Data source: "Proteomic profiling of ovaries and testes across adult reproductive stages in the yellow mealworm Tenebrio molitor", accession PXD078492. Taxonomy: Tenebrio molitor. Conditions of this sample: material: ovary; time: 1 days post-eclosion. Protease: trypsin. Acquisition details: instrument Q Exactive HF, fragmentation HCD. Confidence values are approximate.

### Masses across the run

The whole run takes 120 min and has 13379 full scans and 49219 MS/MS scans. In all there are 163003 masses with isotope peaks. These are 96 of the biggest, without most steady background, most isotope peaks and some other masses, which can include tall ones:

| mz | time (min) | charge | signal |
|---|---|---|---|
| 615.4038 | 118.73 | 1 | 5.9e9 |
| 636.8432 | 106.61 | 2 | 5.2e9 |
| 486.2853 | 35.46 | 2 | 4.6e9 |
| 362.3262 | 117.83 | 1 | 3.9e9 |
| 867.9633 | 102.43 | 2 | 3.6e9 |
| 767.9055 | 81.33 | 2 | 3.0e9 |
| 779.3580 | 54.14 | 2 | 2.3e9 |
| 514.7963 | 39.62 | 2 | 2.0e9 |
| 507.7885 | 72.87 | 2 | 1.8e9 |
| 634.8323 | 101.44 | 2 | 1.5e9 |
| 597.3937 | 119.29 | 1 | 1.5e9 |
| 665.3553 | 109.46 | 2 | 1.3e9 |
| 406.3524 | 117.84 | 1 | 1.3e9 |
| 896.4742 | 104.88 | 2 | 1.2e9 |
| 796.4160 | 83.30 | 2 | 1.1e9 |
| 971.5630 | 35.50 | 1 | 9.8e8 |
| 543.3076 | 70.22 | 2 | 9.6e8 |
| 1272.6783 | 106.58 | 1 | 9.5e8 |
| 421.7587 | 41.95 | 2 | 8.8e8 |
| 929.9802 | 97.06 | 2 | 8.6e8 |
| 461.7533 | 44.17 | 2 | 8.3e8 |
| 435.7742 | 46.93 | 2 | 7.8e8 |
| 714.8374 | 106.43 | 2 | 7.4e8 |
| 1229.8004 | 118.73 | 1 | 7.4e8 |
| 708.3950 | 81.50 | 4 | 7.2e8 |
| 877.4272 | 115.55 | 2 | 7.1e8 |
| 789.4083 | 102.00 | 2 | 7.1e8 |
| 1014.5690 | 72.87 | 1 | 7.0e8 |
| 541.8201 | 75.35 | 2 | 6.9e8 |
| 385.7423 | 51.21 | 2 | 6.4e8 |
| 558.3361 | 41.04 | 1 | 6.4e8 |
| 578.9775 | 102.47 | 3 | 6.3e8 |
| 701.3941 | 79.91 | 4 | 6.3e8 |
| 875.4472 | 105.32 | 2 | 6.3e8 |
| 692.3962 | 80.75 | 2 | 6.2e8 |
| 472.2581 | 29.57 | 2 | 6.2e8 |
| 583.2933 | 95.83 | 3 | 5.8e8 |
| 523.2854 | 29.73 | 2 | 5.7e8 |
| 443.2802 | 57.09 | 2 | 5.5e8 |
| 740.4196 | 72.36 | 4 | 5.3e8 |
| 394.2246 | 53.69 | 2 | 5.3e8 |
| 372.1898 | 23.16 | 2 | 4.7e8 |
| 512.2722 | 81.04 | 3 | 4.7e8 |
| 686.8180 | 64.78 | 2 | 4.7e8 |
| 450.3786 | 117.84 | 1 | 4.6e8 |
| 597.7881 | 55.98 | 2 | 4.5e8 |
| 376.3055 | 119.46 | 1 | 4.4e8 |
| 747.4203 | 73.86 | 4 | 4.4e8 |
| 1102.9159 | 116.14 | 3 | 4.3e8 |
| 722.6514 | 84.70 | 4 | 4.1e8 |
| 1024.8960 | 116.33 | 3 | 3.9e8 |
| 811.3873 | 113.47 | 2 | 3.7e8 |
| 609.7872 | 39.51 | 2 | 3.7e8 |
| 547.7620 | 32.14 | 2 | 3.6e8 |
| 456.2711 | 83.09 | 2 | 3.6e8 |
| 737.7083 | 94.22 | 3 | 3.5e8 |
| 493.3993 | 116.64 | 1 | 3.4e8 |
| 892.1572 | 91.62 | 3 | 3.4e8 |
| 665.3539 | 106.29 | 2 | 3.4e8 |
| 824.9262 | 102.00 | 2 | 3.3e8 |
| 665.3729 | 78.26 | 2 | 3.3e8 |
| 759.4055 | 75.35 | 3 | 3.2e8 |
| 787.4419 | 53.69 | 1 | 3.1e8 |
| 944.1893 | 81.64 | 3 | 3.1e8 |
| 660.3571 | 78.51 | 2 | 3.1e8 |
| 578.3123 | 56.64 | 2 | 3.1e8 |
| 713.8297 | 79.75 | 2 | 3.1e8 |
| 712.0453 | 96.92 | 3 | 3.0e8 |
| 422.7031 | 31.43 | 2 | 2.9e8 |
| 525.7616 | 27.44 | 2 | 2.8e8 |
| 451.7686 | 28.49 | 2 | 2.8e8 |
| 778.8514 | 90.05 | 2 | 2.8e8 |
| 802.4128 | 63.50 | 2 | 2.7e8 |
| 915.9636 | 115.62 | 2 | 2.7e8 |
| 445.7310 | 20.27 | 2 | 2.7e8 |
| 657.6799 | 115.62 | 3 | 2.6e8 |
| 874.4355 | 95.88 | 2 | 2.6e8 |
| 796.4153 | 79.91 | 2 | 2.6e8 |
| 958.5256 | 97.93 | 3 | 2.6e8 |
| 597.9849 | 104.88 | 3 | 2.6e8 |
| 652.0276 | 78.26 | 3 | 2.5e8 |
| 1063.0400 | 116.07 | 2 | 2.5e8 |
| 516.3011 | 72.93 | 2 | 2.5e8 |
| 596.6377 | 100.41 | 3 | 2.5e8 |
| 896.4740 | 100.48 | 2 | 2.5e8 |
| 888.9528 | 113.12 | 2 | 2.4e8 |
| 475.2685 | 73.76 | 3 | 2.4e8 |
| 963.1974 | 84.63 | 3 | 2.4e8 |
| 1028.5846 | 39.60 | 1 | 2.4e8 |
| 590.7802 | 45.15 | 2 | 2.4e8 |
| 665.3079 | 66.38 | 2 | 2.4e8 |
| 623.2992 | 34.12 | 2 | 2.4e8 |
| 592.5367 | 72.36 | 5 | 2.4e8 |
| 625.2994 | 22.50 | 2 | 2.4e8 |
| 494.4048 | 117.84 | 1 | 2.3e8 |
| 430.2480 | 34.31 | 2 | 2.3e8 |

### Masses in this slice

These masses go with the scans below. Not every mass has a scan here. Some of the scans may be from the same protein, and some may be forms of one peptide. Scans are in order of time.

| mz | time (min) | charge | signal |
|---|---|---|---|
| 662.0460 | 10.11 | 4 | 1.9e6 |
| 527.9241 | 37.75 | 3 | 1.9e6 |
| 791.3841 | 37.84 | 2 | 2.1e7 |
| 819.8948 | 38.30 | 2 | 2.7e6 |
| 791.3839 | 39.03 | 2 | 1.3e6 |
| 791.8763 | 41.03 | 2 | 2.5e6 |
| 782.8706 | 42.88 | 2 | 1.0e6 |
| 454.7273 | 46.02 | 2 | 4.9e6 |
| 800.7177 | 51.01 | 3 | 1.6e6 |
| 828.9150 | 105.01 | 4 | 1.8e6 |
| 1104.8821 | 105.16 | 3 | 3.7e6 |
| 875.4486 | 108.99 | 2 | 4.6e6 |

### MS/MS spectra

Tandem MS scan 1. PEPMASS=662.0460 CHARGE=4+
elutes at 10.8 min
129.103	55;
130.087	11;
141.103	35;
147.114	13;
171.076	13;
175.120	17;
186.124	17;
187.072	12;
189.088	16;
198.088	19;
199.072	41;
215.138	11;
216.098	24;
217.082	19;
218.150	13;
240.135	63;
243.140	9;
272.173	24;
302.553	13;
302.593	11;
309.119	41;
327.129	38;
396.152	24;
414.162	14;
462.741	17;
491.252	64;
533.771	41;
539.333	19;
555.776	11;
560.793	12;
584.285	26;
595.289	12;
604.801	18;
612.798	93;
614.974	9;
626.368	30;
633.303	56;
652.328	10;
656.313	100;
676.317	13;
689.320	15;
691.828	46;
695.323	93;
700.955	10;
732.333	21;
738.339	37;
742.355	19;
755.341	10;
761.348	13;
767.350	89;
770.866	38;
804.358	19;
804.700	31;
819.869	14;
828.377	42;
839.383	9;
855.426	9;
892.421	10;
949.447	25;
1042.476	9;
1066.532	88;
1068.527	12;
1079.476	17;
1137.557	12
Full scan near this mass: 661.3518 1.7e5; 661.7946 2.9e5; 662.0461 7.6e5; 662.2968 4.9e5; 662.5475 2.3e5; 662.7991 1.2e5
Possible sequences:
* ESQSEGEGGKDGTASGGEGGGGGNGPPRR with an M+1 precursor: 99%
Annotation:
129.103	55 (?);
130.087	11 (?);
141.103	35 (?);
147.114	13 (?);
171.076	13 (?);
175.120	17 (y(1)+);
186.124	17 (int GK);
187.072	12 (int EG);
189.088	16 (a(2)+);
198.088	19 (int SQ-H2O);
199.072	41 (b(2)-H2O+);
215.138	11 (?);
216.098	24 (int SQ);
217.082	19 (b(2)+);
218.150	13 (?);
240.135	63 (?);
243.140	9 (?);
272.173	24 (?);
302.553	13 (?);
302.593	11 (?);
309.119	41 (?);
327.129	38 (b(3)-H2O+);
396.152	24 (?);
414.162	14 (b(4)-H2O+);
462.741	17 (y(10)++);
491.252	64 (y(11)++);
533.771	41 (?);
539.333	19 (?);
555.776	11 (y(12)++);
560.793	12 (?);
584.285	26 (y(13)++);
595.289	12 (y(20)+++);
604.801	18 (?);
612.798	93 (y(14)++);
614.974	9 (?);
626.368	30 (?);
633.303	56 (y(22)+++);
652.328	10 (?);
656.313	100 (y(15)++);
676.317	13 (y(23)+++);
689.320	15 (?);
691.828	46 (y(16)++);
695.323	93 (y(24)+++);
700.955	10 (?);
732.333	21 (?);
738.339	37 (y(25)+++);
742.355	19 (y(17)++);
755.341	10 (?);
761.348	13 (?);
767.350	89 (y(26)+++);
770.866	38 (y(18)++);
804.358	19 (?);
804.700	31 (?);
819.869	14 (y(19)-NH3++);
828.377	42 (y(19)++);
839.383	9 (?);
855.426	9 (?);
892.421	10 (y(20)++);
949.447	25 (y(22)++);
1042.476	9 (y(24)++);
1066.532	88 (?);
1068.527	12 (?);
1079.476	17 (?);
1137.557	12 (?)

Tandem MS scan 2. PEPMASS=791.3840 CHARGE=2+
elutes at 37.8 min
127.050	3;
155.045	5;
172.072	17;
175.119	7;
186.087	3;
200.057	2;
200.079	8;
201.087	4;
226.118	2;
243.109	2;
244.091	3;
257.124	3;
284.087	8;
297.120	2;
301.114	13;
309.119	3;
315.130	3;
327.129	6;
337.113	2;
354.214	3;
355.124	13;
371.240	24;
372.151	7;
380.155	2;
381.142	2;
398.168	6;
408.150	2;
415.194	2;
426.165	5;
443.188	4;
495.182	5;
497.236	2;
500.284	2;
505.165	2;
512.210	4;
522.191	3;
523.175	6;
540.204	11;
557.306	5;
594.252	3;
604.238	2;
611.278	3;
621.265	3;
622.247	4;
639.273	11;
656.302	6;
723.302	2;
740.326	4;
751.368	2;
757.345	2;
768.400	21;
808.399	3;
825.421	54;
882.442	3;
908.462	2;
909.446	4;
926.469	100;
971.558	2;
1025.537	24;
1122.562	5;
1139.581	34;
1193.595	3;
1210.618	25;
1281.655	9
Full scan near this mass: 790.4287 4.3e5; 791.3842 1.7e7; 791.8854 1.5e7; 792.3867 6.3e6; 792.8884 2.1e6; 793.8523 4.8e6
Possible sequences:
* GNEAANVTGPNGEPVR: 99%
Annotation:
127.050	3 (?);
155.045	5 (b(2)-NH3+);
172.072	17 (b(2)+);
175.119	7 (y(1)+);
186.087	3 (int AN);
200.057	2 (?);
200.079	8 (?);
201.087	4 (int EA);
226.118	2 (?);
243.109	2 (?);
244.091	3 (int NE);
257.124	3 (int AAN);
284.087	8 (b(3)-NH3+);
297.120	2 (int NEA-H2O);
301.114	13 (b(3)+);
309.119	3 (?);
315.130	3 (int NEA);
327.129	6 (?);
337.113	2 (?);
354.214	3 (y(3)-NH3+);
355.124	13 (b(4)-NH3+);
371.240	24 (y(3)+);
372.151	7 (b(4)+);
380.155	2 (?);
381.142	2 (?);
398.168	6 (int PNGE);
408.150	2 (?);
415.194	2 (a(5)+);
426.165	5 (b(5)-NH3+);
443.188	4 (b(5)+);
495.182	5 (?);
497.236	2 (?);
500.284	2 (y(4)+);
505.165	2 (?);
512.210	4 (?);
522.191	3 (?);
523.175	6 (?);
540.204	11 (b(6)-NH3+);
557.306	5 (y(5)+);
594.252	3 (?);
604.238	2 (?);
611.278	3 (?);
621.265	3 (?);
622.247	4 (?);
639.273	11 (b(7)-NH3+);
656.302	6 (b(7)+);
723.302	2 (?);
740.326	4 (b(8)-NH3+);
751.368	2 (y(7)-NH3+);
757.345	2 (b(8)+);
768.400	21 (y(7)+);
808.399	3 (y(8)-NH3+);
825.421	54 (y(8)+);
882.442	3 (?);
908.462	2 (y(9)-H2O+);
909.446	4 (y(9)-NH3+);
926.469	100 (y(9)+);
971.558	2 (?);
1025.537	24 (y(10)+);
1122.562	5 (y(11)-NH3+);
1139.581	34 (y(11)+);
1193.595	3 (y(12)-NH3+);
1210.618	25 (y(12)+);
1281.655	9 (y(13)+)

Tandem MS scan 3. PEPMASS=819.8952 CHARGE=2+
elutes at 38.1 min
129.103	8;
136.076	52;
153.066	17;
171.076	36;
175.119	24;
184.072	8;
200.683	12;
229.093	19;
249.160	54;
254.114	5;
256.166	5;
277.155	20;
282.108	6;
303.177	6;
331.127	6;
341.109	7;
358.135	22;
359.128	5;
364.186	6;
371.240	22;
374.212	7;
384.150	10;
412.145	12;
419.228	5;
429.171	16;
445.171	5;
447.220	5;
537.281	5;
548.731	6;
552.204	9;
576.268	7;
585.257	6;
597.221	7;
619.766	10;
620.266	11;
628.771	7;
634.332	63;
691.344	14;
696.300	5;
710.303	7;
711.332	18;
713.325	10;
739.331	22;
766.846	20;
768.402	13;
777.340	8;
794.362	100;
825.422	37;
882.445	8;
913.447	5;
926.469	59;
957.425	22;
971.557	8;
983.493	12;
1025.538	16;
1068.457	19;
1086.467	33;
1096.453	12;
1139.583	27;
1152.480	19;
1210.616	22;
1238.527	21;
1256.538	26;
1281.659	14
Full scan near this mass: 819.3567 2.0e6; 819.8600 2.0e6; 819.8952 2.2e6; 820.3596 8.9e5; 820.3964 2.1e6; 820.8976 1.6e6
Possible sequences:
* (+57.02)-GNEAANVTGPNGEPVR: 35%
* none of these: 65%
Annotation:
129.103	8 (?);
136.076	52 (?);
153.066	17 (?);
171.076	36 (?);
175.119	24 (y(1)+);
184.072	8 (?);
200.683	12 (?);
229.093	19 (b(2)+);
249.160	54 (?);
254.114	5 (?);
256.166	5 (?);
277.155	20 (?);
282.108	6 (?);
303.177	6 (?);
331.127	6 (?);
341.109	7 (b(3)-NH3+);
358.135	22 (b(3)+);
359.128	5 (?);
364.186	6 (?);
371.240	22 (y(3)+);
374.212	7 (?);
384.150	10 (?);
412.145	12 (b(4)-NH3+);
419.228	5 (?);
429.171	16 (b(4)+);
445.171	5 (?);
447.220	5 (?);
537.281	5 (?);
548.731	6 (?);
552.204	9 (?);
576.268	7 (?);
585.257	6 (?);
597.221	7 (b(6)-NH3+);
619.766	10 (?);
620.266	11 (?);
628.771	7 (?);
634.332	63 (?);
691.344	14 (?);
696.300	5 (b(7)-NH3+);
710.303	7 (?);
711.332	18 (?);
713.325	10 (b(7)+);
739.331	22 (?);
766.846	20 (?);
768.402	13 (y(7)+);
777.340	8 (?);
794.362	100 (?);
825.422	37 (y(8)+);
882.445	8 (?);
913.447	5 (?);
926.469	59 (y(9)+);
957.425	22 (?);
971.557	8 (?);
983.493	12 (?);
1025.538	16 (y(10)+);
1068.457	19 (?);
1086.467	33 (?);
1096.453	12 (?);
1139.583	27 (y(11)+);
1152.480	19 (?);
1210.616	22 (y(12)+);
1238.527	21 (?);
1256.538	26 (?);
1281.659	14 (y(13)+)

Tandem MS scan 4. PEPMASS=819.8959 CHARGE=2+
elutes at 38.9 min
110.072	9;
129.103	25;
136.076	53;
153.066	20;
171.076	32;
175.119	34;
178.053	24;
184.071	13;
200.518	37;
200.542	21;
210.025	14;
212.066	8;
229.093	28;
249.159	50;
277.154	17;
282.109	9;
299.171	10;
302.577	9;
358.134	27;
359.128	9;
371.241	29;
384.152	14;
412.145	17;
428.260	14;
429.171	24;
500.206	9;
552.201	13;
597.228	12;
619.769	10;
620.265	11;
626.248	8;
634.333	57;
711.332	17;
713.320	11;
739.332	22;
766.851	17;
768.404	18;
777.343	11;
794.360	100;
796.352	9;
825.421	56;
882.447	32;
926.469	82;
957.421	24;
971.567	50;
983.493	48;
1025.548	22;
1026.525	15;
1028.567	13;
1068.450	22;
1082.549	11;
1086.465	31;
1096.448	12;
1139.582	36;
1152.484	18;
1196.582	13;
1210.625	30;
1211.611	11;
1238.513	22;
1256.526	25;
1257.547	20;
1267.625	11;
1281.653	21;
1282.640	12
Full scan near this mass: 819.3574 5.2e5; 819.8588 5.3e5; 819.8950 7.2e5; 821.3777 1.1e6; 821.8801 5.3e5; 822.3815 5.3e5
Possible sequences:
* (+57.02)-GNEAANVTGPNGEPVR: 25%
* none of these: 75%
Annotation:
110.072	9 (?);
129.103	25 (?);
136.076	53 (?);
153.066	20 (?);
171.076	32 (?);
175.119	34 (y(1)+);
178.053	24 (?);
184.071	13 (?);
200.518	37 (?);
200.542	21 (?);
210.025	14 (?);
212.066	8 (b(2)-NH3+);
229.093	28 (b(2)+);
249.159	50 (?);
277.154	17 (?);
282.109	9 (?);
299.171	10 (?);
302.577	9 (?);
358.134	27 (b(3)+);
359.128	9 (?);
371.241	29 (y(3)+);
384.152	14 (?);
412.145	17 (b(4)-NH3+);
428.260	14 (?);
429.171	24 (b(4)+);
500.206	9 (b(5)+);
552.201	13 (?);
597.228	12 (b(6)-NH3+);
619.769	10 (?);
620.265	11 (?);
626.248	8 (?);
634.333	57 (?);
711.332	17 (?);
713.320	11 (b(7)+);
739.332	22 (?);
766.851	17 (?);
768.404	18 (y(7)+);
777.343	11 (?);
794.360	100 (?);
796.352	9 (b(8)-H2O+);
825.421	56 (y(8)+);
882.447	32 (?);
926.469	82 (y(9)+);
957.421	24 (?);
971.567	50 (?);
983.493	48 (?);
1025.548	22 (y(10)+);
1026.525	15 (?);
1028.567	13 (?);
1068.450	22 (?);
1082.549	11 (?);
1086.465	31 (?);
1096.448	12 (?);
1139.582	36 (y(11)+);
1152.484	18 (?);
1196.582	13 (?);
1210.625	30 (y(12)+);
1211.611	11 (?);
1238.513	22 (?);
1256.526	25 (?);
1257.547	20 (?);
1267.625	11 (?);
1281.653	21 (y(13)+);
1282.640	12 (?)

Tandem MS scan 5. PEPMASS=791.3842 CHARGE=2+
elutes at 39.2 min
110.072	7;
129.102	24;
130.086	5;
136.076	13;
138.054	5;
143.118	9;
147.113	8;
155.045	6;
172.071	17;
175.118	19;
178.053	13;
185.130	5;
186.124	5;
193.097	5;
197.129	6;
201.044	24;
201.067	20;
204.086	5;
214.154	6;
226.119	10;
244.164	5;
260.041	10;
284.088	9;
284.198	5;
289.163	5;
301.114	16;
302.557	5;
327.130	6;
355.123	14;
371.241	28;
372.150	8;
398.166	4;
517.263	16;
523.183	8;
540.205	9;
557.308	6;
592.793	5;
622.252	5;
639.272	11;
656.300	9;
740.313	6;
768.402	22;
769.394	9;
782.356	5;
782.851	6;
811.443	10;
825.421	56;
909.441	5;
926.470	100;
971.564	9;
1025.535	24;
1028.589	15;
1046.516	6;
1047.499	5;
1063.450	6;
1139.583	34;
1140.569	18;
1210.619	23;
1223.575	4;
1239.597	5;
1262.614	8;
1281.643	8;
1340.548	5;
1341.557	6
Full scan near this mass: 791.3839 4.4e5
Same precursor as scan 2. Shared peaks include scan 2's y(5)+, y(7)+, y(8)+, y(9)+, y(10)+, y(11)+, y(12)+ and y(13)+.
Possible sequences:
* GNEAANVTGPNGEPVR: 99%
Annotation:
110.072	7 (?);
129.102	24 (?);
130.086	5 (?);
136.076	13 (?);
138.054	5 (?);
143.118	9 (?);
147.113	8 (?);
155.045	6 (b(2)-NH3+);
172.071	17 (b(2)+);
175.118	19 (y(1)+);
178.053	13 (?);
185.130	5 (?);
186.124	5 (?);
193.097	5 (?);
197.129	6 (int PV);
201.044	24 (?);
201.067	20 (?);
204.086	5 (?);
214.154	6 (?);
226.119	10 (?);
244.164	5 (?);
260.041	10 (?);
284.088	9 (b(3)-NH3+);
284.198	5 (?);
289.163	5 (?);
301.114	16 (b(3)+);
302.557	5 (?);
327.130	6 (?);
355.123	14 (b(4)-NH3+);
371.241	28 (y(3)+);
372.150	8 (b(4)+);
398.166	4 (int PNGE);
517.263	16 (?);
523.183	8 (?);
540.205	9 (b(6)-NH3+);
557.308	6 (y(5)+);
592.793	5 (?);
622.252	5 (?);
639.272	11 (b(7)-NH3+);
656.300	9 (b(7)+);
740.313	6 (b(8)-NH3+);
768.402	22 (y(7)+);
769.394	9 (?);
782.356	5 (?);
782.851	6 (?);
811.443	10 (?);
825.421	56 (y(8)+);
909.441	5 (y(9)-NH3+);
926.470	100 (y(9)+);
971.564	9 (?);
1025.535	24 (y(10)+);
1028.589	15 (?);
1046.516	6 (?);
1047.499	5 (?);
1063.450	6 (?);
1139.583	34 (y(11)+);
1140.569	18 (?);
1210.619	23 (y(12)+);
1223.575	4 (?);
1239.597	5 (?);
1262.614	8 (?);
1281.643	8 (y(13)+);
1340.548	5 (?);
1341.557	6 (?)

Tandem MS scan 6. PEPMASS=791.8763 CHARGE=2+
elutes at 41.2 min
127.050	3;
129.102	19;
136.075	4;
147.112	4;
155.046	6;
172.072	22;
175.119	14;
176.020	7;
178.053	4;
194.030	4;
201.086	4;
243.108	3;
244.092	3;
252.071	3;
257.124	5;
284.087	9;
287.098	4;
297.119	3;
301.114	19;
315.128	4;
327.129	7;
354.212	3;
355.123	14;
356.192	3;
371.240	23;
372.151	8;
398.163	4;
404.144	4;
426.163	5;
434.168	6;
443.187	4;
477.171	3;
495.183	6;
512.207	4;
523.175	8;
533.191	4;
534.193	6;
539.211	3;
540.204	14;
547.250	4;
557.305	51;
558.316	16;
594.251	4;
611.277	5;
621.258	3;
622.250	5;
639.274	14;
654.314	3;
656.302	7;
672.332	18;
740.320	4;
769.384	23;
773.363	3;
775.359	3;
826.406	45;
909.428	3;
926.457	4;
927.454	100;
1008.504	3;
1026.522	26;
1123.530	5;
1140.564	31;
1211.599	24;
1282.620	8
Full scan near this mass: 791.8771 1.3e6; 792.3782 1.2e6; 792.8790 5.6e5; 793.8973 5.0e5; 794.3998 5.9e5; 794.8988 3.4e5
Relative to scan 5, this peptide measures about 0.98 Da heavier. Recurring here: scan 5's b(2)+, b(3)+, b(4)+, b(7)+, y(1)+, y(3)+ and y(5)+. Shifted by that mass: that scan's y(7)+ to 769.384, y(8)+ to 826.406, y(9)+ to 927.454, y(10)+ to 1026.522, y(11)+ to 1140.564.
Possible sequences:
* GNEAANVTGPN(+0.98)GEPVR: 99%
Annotation:
127.050	3 (?);
129.102	19 (?);
136.075	4 (?);
147.112	4 (?);
155.046	6 (b(2)-NH3+);
172.072	22 (b(2)+);
175.119	14 (y(1)+);
176.020	7 (?);
178.053	4 (?);
194.030	4 (?);
201.086	4 (int EA);
243.108	3 (?);
244.092	3 (int NE);
252.071	3 (?);
257.124	5 (int AAN);
284.087	9 (b(3)-NH3+);
287.098	4 (?);
297.119	3 (int NEA-H2O);
301.114	19 (b(3)+);
315.128	4 (int NEA);
327.129	7 (int GPN(+0.98)G);
354.212	3 (y(3)-NH3+);
355.123	14 (b(4)-NH3+);
356.192	3 (int AANV);
371.240	23 (y(3)+);
372.151	8 (b(4)+);
398.163	4 (?);
404.144	4 (?);
426.163	5 (b(5)-NH3+);
434.168	6 (?);
443.187	4 (b(5)+);
477.171	3 (?);
495.183	6 (?);
512.207	4 (?);
523.175	8 (?);
533.191	4 (?);
534.193	6 (?);
539.211	3 (?);
540.204	14 (b(6)-NH3+);
547.250	4 (?);
557.305	51 (y(5)+);
558.316	16 (?);
594.251	4 (?);
611.277	5 (?);
621.258	3 (?);
622.250	5 (?);
639.274	14 (b(7)-NH3+);
654.314	3 (y(6)-H2O+);
656.302	7 (b(7)+);
672.332	18 (y(6)+);
740.320	4 (b(8)-NH3+);
769.384	23 (y(7)+);
773.363	3 (?);
775.359	3 (?);
826.406	45 (y(8)+);
909.428	3 (?);
926.457	4 (?);
927.454	100 (y(9)+);
1008.504	3 (y(10)-H2O+);
1026.522	26 (y(10)+);
1123.530	5 (y(11)-NH3+);
1140.564	31 (y(11)+);
1211.599	24 (y(12)+);
1282.620	8 (?)

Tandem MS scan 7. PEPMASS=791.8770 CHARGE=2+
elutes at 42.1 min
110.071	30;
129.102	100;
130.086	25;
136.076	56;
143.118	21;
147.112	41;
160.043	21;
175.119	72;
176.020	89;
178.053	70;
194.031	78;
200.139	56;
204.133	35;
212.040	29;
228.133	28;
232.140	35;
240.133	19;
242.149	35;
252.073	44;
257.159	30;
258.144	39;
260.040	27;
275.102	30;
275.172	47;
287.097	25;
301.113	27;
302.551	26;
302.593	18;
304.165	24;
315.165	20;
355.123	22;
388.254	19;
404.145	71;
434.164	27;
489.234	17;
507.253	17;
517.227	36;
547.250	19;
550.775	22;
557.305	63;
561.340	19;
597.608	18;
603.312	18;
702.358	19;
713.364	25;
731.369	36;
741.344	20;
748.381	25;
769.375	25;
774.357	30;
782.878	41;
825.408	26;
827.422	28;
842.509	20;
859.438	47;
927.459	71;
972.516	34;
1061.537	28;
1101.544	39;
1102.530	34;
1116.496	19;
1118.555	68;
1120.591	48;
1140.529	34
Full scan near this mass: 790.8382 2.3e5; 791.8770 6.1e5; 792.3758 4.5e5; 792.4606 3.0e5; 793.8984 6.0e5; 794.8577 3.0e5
Possible sequences:
* SSGSYEIQQASGNVR: 90%
Annotation:
110.071	30 (?);
129.102	100 (?);
130.086	25 (?);
136.076	56 (Imm-Y);
143.118	21 (?);
147.112	41 (?);
160.043	21 (?);
175.119	72 (y(1)+);
176.020	89 (?);
178.053	70 (?);
194.031	78 (?);
200.139	56 (?);
204.133	35 (?);
212.040	29 (?);
228.133	28 (?);
232.140	35 (?);
240.133	19 (?);
242.149	35 (?);
252.073	44 (?);
257.159	30 (y(2)-NH3+);
258.144	39 (?);
260.040	27 (?);
275.102	30 (?);
275.172	47 (?);
287.097	25 (?);
301.113	27 (b(4)-H2O+);
302.551	26 (?);
302.593	18 (?);
304.165	24 (?);
315.165	20 (?);
355.123	22 (?);
388.254	19 (?);
404.145	71 (?);
434.164	27 (?);
489.234	17 (?);
507.253	17 (?);
517.227	36 (?);
547.250	19 (?);
550.775	22 (?);
557.305	63 (?);
561.340	19 (?);
597.608	18 (?);
603.312	18 (y(6)+);
702.358	19 (?);
713.364	25 (y(7)-H2O+);
731.369	36 (y(7)+);
741.344	20 (?);
748.381	25 (?);
769.375	25 (?);
774.357	30 (?);
782.878	41 (parent-H2O++);
825.408	26 (?);
827.422	28 (?);
842.509	20 (?);
859.438	47 (y(8)+);
927.459	71 (?);
972.516	34 (y(9)+);
1061.537	28 (?);
1101.544	39 (y(10)+);
1102.530	34 (?);
1116.496	19 (?);
1118.555	68 (?);
1120.591	48 (?);
1140.529	34 (?)

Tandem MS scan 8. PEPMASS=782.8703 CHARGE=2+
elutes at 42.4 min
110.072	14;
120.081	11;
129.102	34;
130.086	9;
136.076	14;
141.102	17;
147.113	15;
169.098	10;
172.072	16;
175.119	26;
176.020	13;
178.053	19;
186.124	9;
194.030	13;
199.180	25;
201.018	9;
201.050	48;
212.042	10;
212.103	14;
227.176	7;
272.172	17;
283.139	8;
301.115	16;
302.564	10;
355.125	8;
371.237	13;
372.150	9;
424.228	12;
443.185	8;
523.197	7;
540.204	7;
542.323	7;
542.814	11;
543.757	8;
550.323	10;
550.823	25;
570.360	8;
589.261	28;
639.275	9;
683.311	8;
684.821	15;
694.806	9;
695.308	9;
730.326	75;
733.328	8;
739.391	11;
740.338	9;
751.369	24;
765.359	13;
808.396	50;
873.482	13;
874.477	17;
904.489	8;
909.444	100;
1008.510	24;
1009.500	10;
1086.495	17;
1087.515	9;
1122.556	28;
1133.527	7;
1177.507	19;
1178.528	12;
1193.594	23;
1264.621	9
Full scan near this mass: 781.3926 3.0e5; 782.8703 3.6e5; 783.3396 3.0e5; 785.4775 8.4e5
Against scan 2, the neutral mass is about 17.03 Da lighter. The peaks in common include scan 2's b(2)+, b(3)+, b(4)+, b(5)+, y(1)+ and y(3)+. Shifted by that mass: that scan's y(7)+ to 751.369, y(8)+ to 808.396, y(9)+ to 909.444, y(10)+ to 1008.510, y(11)+ to 1122.556.
Possible sequences:
* GNEAANVTGPN(-17.03)GEPVR: 70%
* none of these: 30%
Annotation:
110.072	14 (?);
120.081	11 (?);
129.102	34 (?);
130.086	9 (?);
136.076	14 (?);
141.102	17 (?);
147.113	15 (?);
169.098	10 (?);
172.072	16 (b(2)+);
175.119	26 (y(1)+);
176.020	13 (?);
178.053	19 (?);
186.124	9 (?);
194.030	13 (?);
199.180	25 (?);
201.018	9 (?);
201.050	48 (?);
212.042	10 (?);
212.103	14 (?);
227.176	7 (?);
272.172	17 (?);
283.139	8 (?);
301.115	16 (b(3)+);
302.564	10 (?);
355.125	8 (b(4)-NH3+);
371.237	13 (y(3)+);
372.150	9 (b(4)+);
424.228	12 (?);
443.185	8 (b(5)+);
523.197	7 (?);
540.204	7 (b(6)-NH3+);
542.323	7 (?);
542.814	11 (?);
543.757	8 (?);
550.323	10 (?);
550.823	25 (?);
570.360	8 (?);
589.261	28 (?);
639.275	9 (b(7)-NH3+);
683.311	8 (?);
684.821	15 (?);
694.806	9 (?);
695.308	9 (?);
730.326	75 (?);
733.328	8 (?);
739.391	11 (?);
740.338	9 (?);
751.369	24 (y(7)+);
765.359	13 (?);
808.396	50 (y(8)+);
873.482	13 (?);
874.477	17 (?);
904.489	8 (?);
909.444	100 (y(9)+);
1008.510	24 (y(10)+);
1009.500	10 (?);
1086.495	17 (?);
1087.515	9 (?);
1122.556	28 (y(11)+);
1133.527	7 (?);
1177.507	19 (?);
1178.528	12 (?);
1193.594	23 (y(12)+);
1264.621	9 (y(13)+)

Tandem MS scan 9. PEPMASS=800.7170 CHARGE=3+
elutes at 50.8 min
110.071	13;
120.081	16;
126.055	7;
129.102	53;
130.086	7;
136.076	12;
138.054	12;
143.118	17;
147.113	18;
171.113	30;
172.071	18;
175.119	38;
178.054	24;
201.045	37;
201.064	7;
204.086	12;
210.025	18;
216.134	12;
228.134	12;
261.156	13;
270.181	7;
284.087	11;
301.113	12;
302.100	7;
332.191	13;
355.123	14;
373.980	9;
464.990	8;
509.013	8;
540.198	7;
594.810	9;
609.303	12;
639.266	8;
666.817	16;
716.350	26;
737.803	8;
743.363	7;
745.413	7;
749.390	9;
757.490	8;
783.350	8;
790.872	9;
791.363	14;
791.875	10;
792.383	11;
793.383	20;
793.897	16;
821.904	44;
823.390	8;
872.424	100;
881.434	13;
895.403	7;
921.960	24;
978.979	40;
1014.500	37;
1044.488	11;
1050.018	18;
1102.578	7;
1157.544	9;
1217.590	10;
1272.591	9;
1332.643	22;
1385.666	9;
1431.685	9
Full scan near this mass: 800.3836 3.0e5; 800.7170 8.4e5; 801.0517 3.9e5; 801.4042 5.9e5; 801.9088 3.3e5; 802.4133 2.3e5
Possible sequences:
* GNEAANVTGPNGEPVRGSPYAADR with an M+1 precursor: 90%
Annotation:
110.071	13 (?);
120.081	16 (?);
126.055	7 (?);
129.102	53 (?);
130.086	7 (?);
136.076	12 (Imm-Y);
138.054	12 (?);
143.118	17 (?);
147.113	18 (?);
171.113	30 (?);
172.071	18 (b(2)+);
175.119	38 (y(1)+);
178.054	24 (?);
201.045	37 (?);
201.064	7 (?);
204.086	12 (?);
210.025	18 (?);
216.134	12 (?);
228.134	12 (?);
261.156	13 (?);
270.181	7 (?);
284.087	11 (b(3)-NH3+);
301.113	12 (b(3)+);
302.100	7 (?);
332.191	13 (?);
355.123	14 (b(4)-NH3+);
373.980	9 (?);
464.990	8 (?);
509.013	8 (?);
540.198	7 (?);
594.810	9 (y(11)++);
609.303	12 (?);
639.266	8 (?);
666.817	16 (?);
716.350	26 (?);
737.803	8 (?);
743.363	7 (y(22)+++);
745.413	7 (?);
749.390	9 (?);
757.490	8 (?);
783.350	8 (?);
790.872	9 (?);
791.363	14 (?);
791.875	10 (?);
792.383	11 (?);
793.383	20 (y(15)++);
793.897	16 (?);
821.904	44 (y(16)++);
823.390	8 (?);
872.424	100 (y(17)++);
881.434	13 (?);
895.403	7 (?);
921.960	24 (y(18)++);
978.979	40 (y(19)++);
1014.500	37 (y(20)++);
1044.488	11 (?);
1050.018	18 (y(21)++);
1102.578	7 (?);
1157.544	9 (?);
1217.590	10 (?);
1272.591	9 (?);
1332.643	22 (?);
1385.666	9 (?);
1431.685	9 (?)

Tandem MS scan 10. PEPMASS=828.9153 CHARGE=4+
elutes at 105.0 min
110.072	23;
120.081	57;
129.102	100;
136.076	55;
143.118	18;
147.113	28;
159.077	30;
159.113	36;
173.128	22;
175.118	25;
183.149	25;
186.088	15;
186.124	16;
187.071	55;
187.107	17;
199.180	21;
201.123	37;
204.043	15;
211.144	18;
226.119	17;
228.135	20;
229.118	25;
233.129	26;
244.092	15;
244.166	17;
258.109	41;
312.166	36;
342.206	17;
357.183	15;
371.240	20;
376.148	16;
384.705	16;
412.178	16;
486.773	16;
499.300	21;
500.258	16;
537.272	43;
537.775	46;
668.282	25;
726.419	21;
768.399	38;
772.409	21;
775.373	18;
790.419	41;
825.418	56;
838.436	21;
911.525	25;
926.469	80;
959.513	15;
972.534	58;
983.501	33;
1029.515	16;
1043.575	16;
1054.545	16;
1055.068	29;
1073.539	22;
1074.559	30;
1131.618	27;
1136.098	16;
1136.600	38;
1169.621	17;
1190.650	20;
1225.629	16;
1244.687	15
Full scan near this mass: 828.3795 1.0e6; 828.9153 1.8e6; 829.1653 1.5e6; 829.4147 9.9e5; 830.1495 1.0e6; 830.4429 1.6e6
Compared with scan 5, this peptide measures about 1730.88 Da heavier. Shared peaks include that scan's y(1)+, y(3)+, y(7)+, y(8)+ and y(9)+.
Possible sequences:
* SVGDGEIVEFSVVVGEKGNEAANVTGPNGEPVR: 60%
* none of these: 40%
Annotation:
110.072	23 (?);
120.081	57 (Imm-F);
129.102	100 (?);
136.076	55 (?);
143.118	18 (?);
147.113	28 (?);
159.077	30 (?);
159.113	36 (a(2)+);
173.128	22 (?);
175.118	25 (y(1)+);
183.149	25 (?);
186.088	15 (?);
186.124	16 (y(3)++);
187.071	55 (?);
187.107	17 (b(2)+);
199.180	21 (?);
201.123	37 (?);
204.043	15 (?);
211.144	18 (?);
226.119	17 (b(3)-H2O+);
228.135	20 (?);
229.118	25 (?);
233.129	26 (?);
244.092	15 (?);
244.166	17 (?);
258.109	41 (?);
312.166	36 (?);
342.206	17 (?);
357.183	15 (?);
371.240	20 (y(3)+);
376.148	16 (?);
384.705	16 (y(7)++);
412.178	16 (?);
486.773	16 (?);
499.300	21 (?);
500.258	16 (?);
537.272	43 (?);
537.775	46 (?);
668.282	25 (?);
726.419	21 (?);
768.399	38 (y(7)+);
772.409	21 (?);
775.373	18 (?);
790.419	41 (?);
825.418	56 (y(8)+);
838.436	21 (?);
911.525	25 (?);
926.469	80 (y(9)+);
959.513	15 (?);
972.534	58 (?);
983.501	33 (?);
1029.515	16 (?);
1043.575	16 (?);
1054.545	16 (?);
1055.068	29 (?);
1073.539	22 (?);
1074.559	30 (?);
1131.618	27 (?);
1136.098	16 (?);
1136.600	38 (?);
1169.621	17 (?);
1190.650	20 (?);
1225.629	16 (?);
1244.687	15 (?)

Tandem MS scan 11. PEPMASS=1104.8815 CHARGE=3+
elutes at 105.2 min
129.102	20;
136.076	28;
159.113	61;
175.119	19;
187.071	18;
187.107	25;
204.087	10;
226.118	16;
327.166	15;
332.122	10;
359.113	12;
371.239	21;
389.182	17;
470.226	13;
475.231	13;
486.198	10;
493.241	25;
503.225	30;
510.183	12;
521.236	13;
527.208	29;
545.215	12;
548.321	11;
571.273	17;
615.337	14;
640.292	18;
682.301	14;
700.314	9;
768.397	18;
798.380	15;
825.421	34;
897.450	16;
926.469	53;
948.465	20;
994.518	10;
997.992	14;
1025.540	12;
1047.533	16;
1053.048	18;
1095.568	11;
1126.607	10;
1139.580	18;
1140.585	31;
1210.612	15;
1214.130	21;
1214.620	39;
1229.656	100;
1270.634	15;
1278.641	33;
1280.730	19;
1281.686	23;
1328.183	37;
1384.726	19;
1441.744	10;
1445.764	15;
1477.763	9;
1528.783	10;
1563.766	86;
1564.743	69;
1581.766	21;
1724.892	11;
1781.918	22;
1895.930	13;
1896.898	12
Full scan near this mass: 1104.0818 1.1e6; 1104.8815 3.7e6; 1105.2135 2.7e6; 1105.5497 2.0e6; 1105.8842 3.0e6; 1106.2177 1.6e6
Relative to scan 5, this peptide measures about 1730.87 Da heavier. The peaks in common include that scan's y(1)+, y(3)+, y(7)+, y(8)+, y(9)+, y(10)+, y(11)+ and y(12)+.
Possible sequences:
* SVGDGEIVEFSVVVGEKGNEAANVTGPNGEPVR: 99%
Annotation:
129.102	20 (?);
136.076	28 (?);
159.113	61 (a(2)+);
175.119	19 (y(1)+);
187.071	18 (int GE);
187.107	25 (b(2)+);
204.087	10 (?);
226.118	16 (b(3)-H2O+);
327.166	15 (y(6)-H2O++);
332.122	10 (?);
359.113	12 (?);
371.239	21 (y(3)+);
389.182	17 (?);
470.226	13 (?);
475.231	13 (?);
486.198	10 (?);
493.241	25 (?);
503.225	30 (?);
510.183	12 (?);
521.236	13 (?);
527.208	29 (b(6)-H2O+);
545.215	12 (b(6)+);
548.321	11 (?);
571.273	17 (?);
615.337	14 (?);
640.292	18 (b(7)-H2O+);
682.301	14 (?);
700.314	9 (?);
768.397	18 (y(7)+);
798.380	15 (?);
825.421	34 (y(8)+);
897.450	16 (?);
926.469	53 (y(9)+);
948.465	20 (y(19)++);
994.518	10 (?);
997.992	14 (y(20)++);
1025.540	12 (y(10)+);
1047.533	16 (y(21)++);
1053.048	18 (?);
1095.568	11 (?);
1126.607	10 (?);
1139.580	18 (y(11)+);
1140.585	31 (y(23)++);
1210.612	15 (y(12)+);
1214.130	21 (y(24)++);
1214.620	39 (?);
1229.656	100 (?);
1270.634	15 (?);
1278.641	33 (y(25)++);
1280.730	19 (?);
1281.686	23 (?);
1328.183	37 (y(26)++);
1384.726	19 (y(27)++);
1441.744	10 (?);
1445.764	15 (?);
1477.763	9 (y(29)++);
1528.783	10 (?);
1563.766	86 (y(31)++);
1564.743	69 (y(16)-NH3+);
1581.766	21 (y(16)+);
1724.892	11 (?);
1781.918	22 (?);
1895.930	13 (y(19)+);
1896.898	12 (?)

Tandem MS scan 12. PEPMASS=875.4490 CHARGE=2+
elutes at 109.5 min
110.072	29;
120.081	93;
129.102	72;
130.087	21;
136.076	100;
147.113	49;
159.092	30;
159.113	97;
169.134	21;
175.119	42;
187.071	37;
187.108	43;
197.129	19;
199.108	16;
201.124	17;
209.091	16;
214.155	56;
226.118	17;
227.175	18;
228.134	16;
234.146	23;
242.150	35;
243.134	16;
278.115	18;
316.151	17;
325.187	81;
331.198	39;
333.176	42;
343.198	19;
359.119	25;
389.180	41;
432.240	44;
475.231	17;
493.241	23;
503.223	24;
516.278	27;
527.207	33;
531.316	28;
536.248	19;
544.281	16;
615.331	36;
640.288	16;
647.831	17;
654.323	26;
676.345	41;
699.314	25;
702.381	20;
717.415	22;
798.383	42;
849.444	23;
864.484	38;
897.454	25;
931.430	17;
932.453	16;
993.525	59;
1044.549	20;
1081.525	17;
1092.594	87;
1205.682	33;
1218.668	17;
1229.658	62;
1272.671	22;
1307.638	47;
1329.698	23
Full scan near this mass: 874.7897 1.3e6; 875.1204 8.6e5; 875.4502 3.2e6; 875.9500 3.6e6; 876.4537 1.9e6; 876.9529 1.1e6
Possible sequences:
* SVGDGEIVEFSVVVGEK: 99%
Annotation:
110.072	29 (?);
120.081	93 (Imm-F);
129.102	72 (y(1)-H2O+);
130.087	21 (y(1)-NH3+);
136.076	100 (?);
147.113	49 (y(1)+);
159.092	30 (?);
159.113	97 (a(2)+);
169.134	21 (?);
175.119	42 (?);
187.071	37 (?);
187.108	43 (b(2)+);
197.129	19 (?);
199.108	16 (?);
201.124	17 (?);
209.091	16 (?);
214.155	56 (?);
226.118	17 (b(3)-H2O+);
227.175	18 (?);
228.134	16 (?);
234.146	23 (?);
242.150	35 (?);
243.134	16 (?);
278.115	18 (?);
316.151	17 (y(3)-NH3+);
325.187	81 (?);
331.198	39 (?);
333.176	42 (y(3)+);
343.198	19 (?);
359.119	25 (int GDGE);
389.180	41 (?);
432.240	44 (?);
475.231	17 (?);
493.241	23 (?);
503.223	24 (?);
516.278	27 (?);
527.207	33 (b(6)-H2O+);
531.316	28 (y(5)+);
536.248	19 (?);
544.281	16 (?);
615.331	36 (?);
640.288	16 (b(7)-H2O+);
647.831	17 (?);
654.323	26 (?);
676.345	41 (?);
699.314	25 (?);
702.381	20 (?);
717.415	22 (y(7)+);
798.383	42 (?);
849.444	23 (?);
864.484	38 (y(8)+);
897.454	25 (?);
931.430	17 (?);
932.453	16 (?);
993.525	59 (y(9)+);
1044.549	20 (?);
1081.525	17 (?);
1092.594	87 (y(10)+);
1205.682	33 (y(11)+);
1218.668	17 (?);
1229.658	62 (?);
1272.671	22 (?);
1307.638	47 (?);
1329.698	23 (?)

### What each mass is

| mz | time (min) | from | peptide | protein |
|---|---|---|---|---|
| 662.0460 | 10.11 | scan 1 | ESQSEGEGGKDGTASGGEGGGGGNGPPRR with an M+1 precursor | Cullin-3 (A0A8J6HEJ6) |
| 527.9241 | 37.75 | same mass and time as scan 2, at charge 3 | GNEAANVTGPNGEPVR | Cullin-3 (A0A8J6HEJ6) |
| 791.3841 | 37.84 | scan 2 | GNEAANVTGPNGEPVR | Cullin-3 (A0A8J6HEJ6) |
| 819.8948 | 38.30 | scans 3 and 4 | (+57.02)-GNEAANVTGPNGEPVR (only a guess) | Cullin-3 (A0A8J6HEJ6), if the peptide is right |
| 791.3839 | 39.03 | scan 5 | GNEAANVTGPNGEPVR | Cullin-3 (A0A8J6HEJ6) |
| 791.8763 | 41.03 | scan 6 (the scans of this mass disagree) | GNEAANVTGPN(+0.98)GEPVR | Cullin-3 (A0A8J6HEJ6) |
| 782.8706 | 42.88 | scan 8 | GNEAANVTGPN(-17.03)GEPVR (uncertain) | Cullin-3 (A0A8J6HEJ6), if the peptide is right |
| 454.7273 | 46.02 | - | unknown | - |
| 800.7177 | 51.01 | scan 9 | GNEAANVTGPNGEPVRGSPYAADR with an M+1 precursor | Cullin-3 (A0A8J6HEJ6) |
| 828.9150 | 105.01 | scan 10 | SVGDGEIVEFSVVVGEKGNEAANVTGPNGEPVR (uncertain) | Cullin-3 (A0A8J6HEJ6), if the peptide is right |
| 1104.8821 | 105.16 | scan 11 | SVGDGEIVEFSVVVGEKGNEAANVTGPNGEPVR | Cullin-3 (A0A8J6HEJ6) |
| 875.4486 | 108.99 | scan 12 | SVGDGEIVEFSVVVGEK | Cullin-3 (A0A8J6HEJ6) |

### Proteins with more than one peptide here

- Scans 1, 2, 5, 6, 9, 11 and 12: 5 peptides of Cullin-3 (GEV33_010066, A0A8J6HEJ6). These scans cover residues 1960-2000 and 2027-2055 of its 2189 residues. Scans 3, 4, 8 and 10 may belong here too.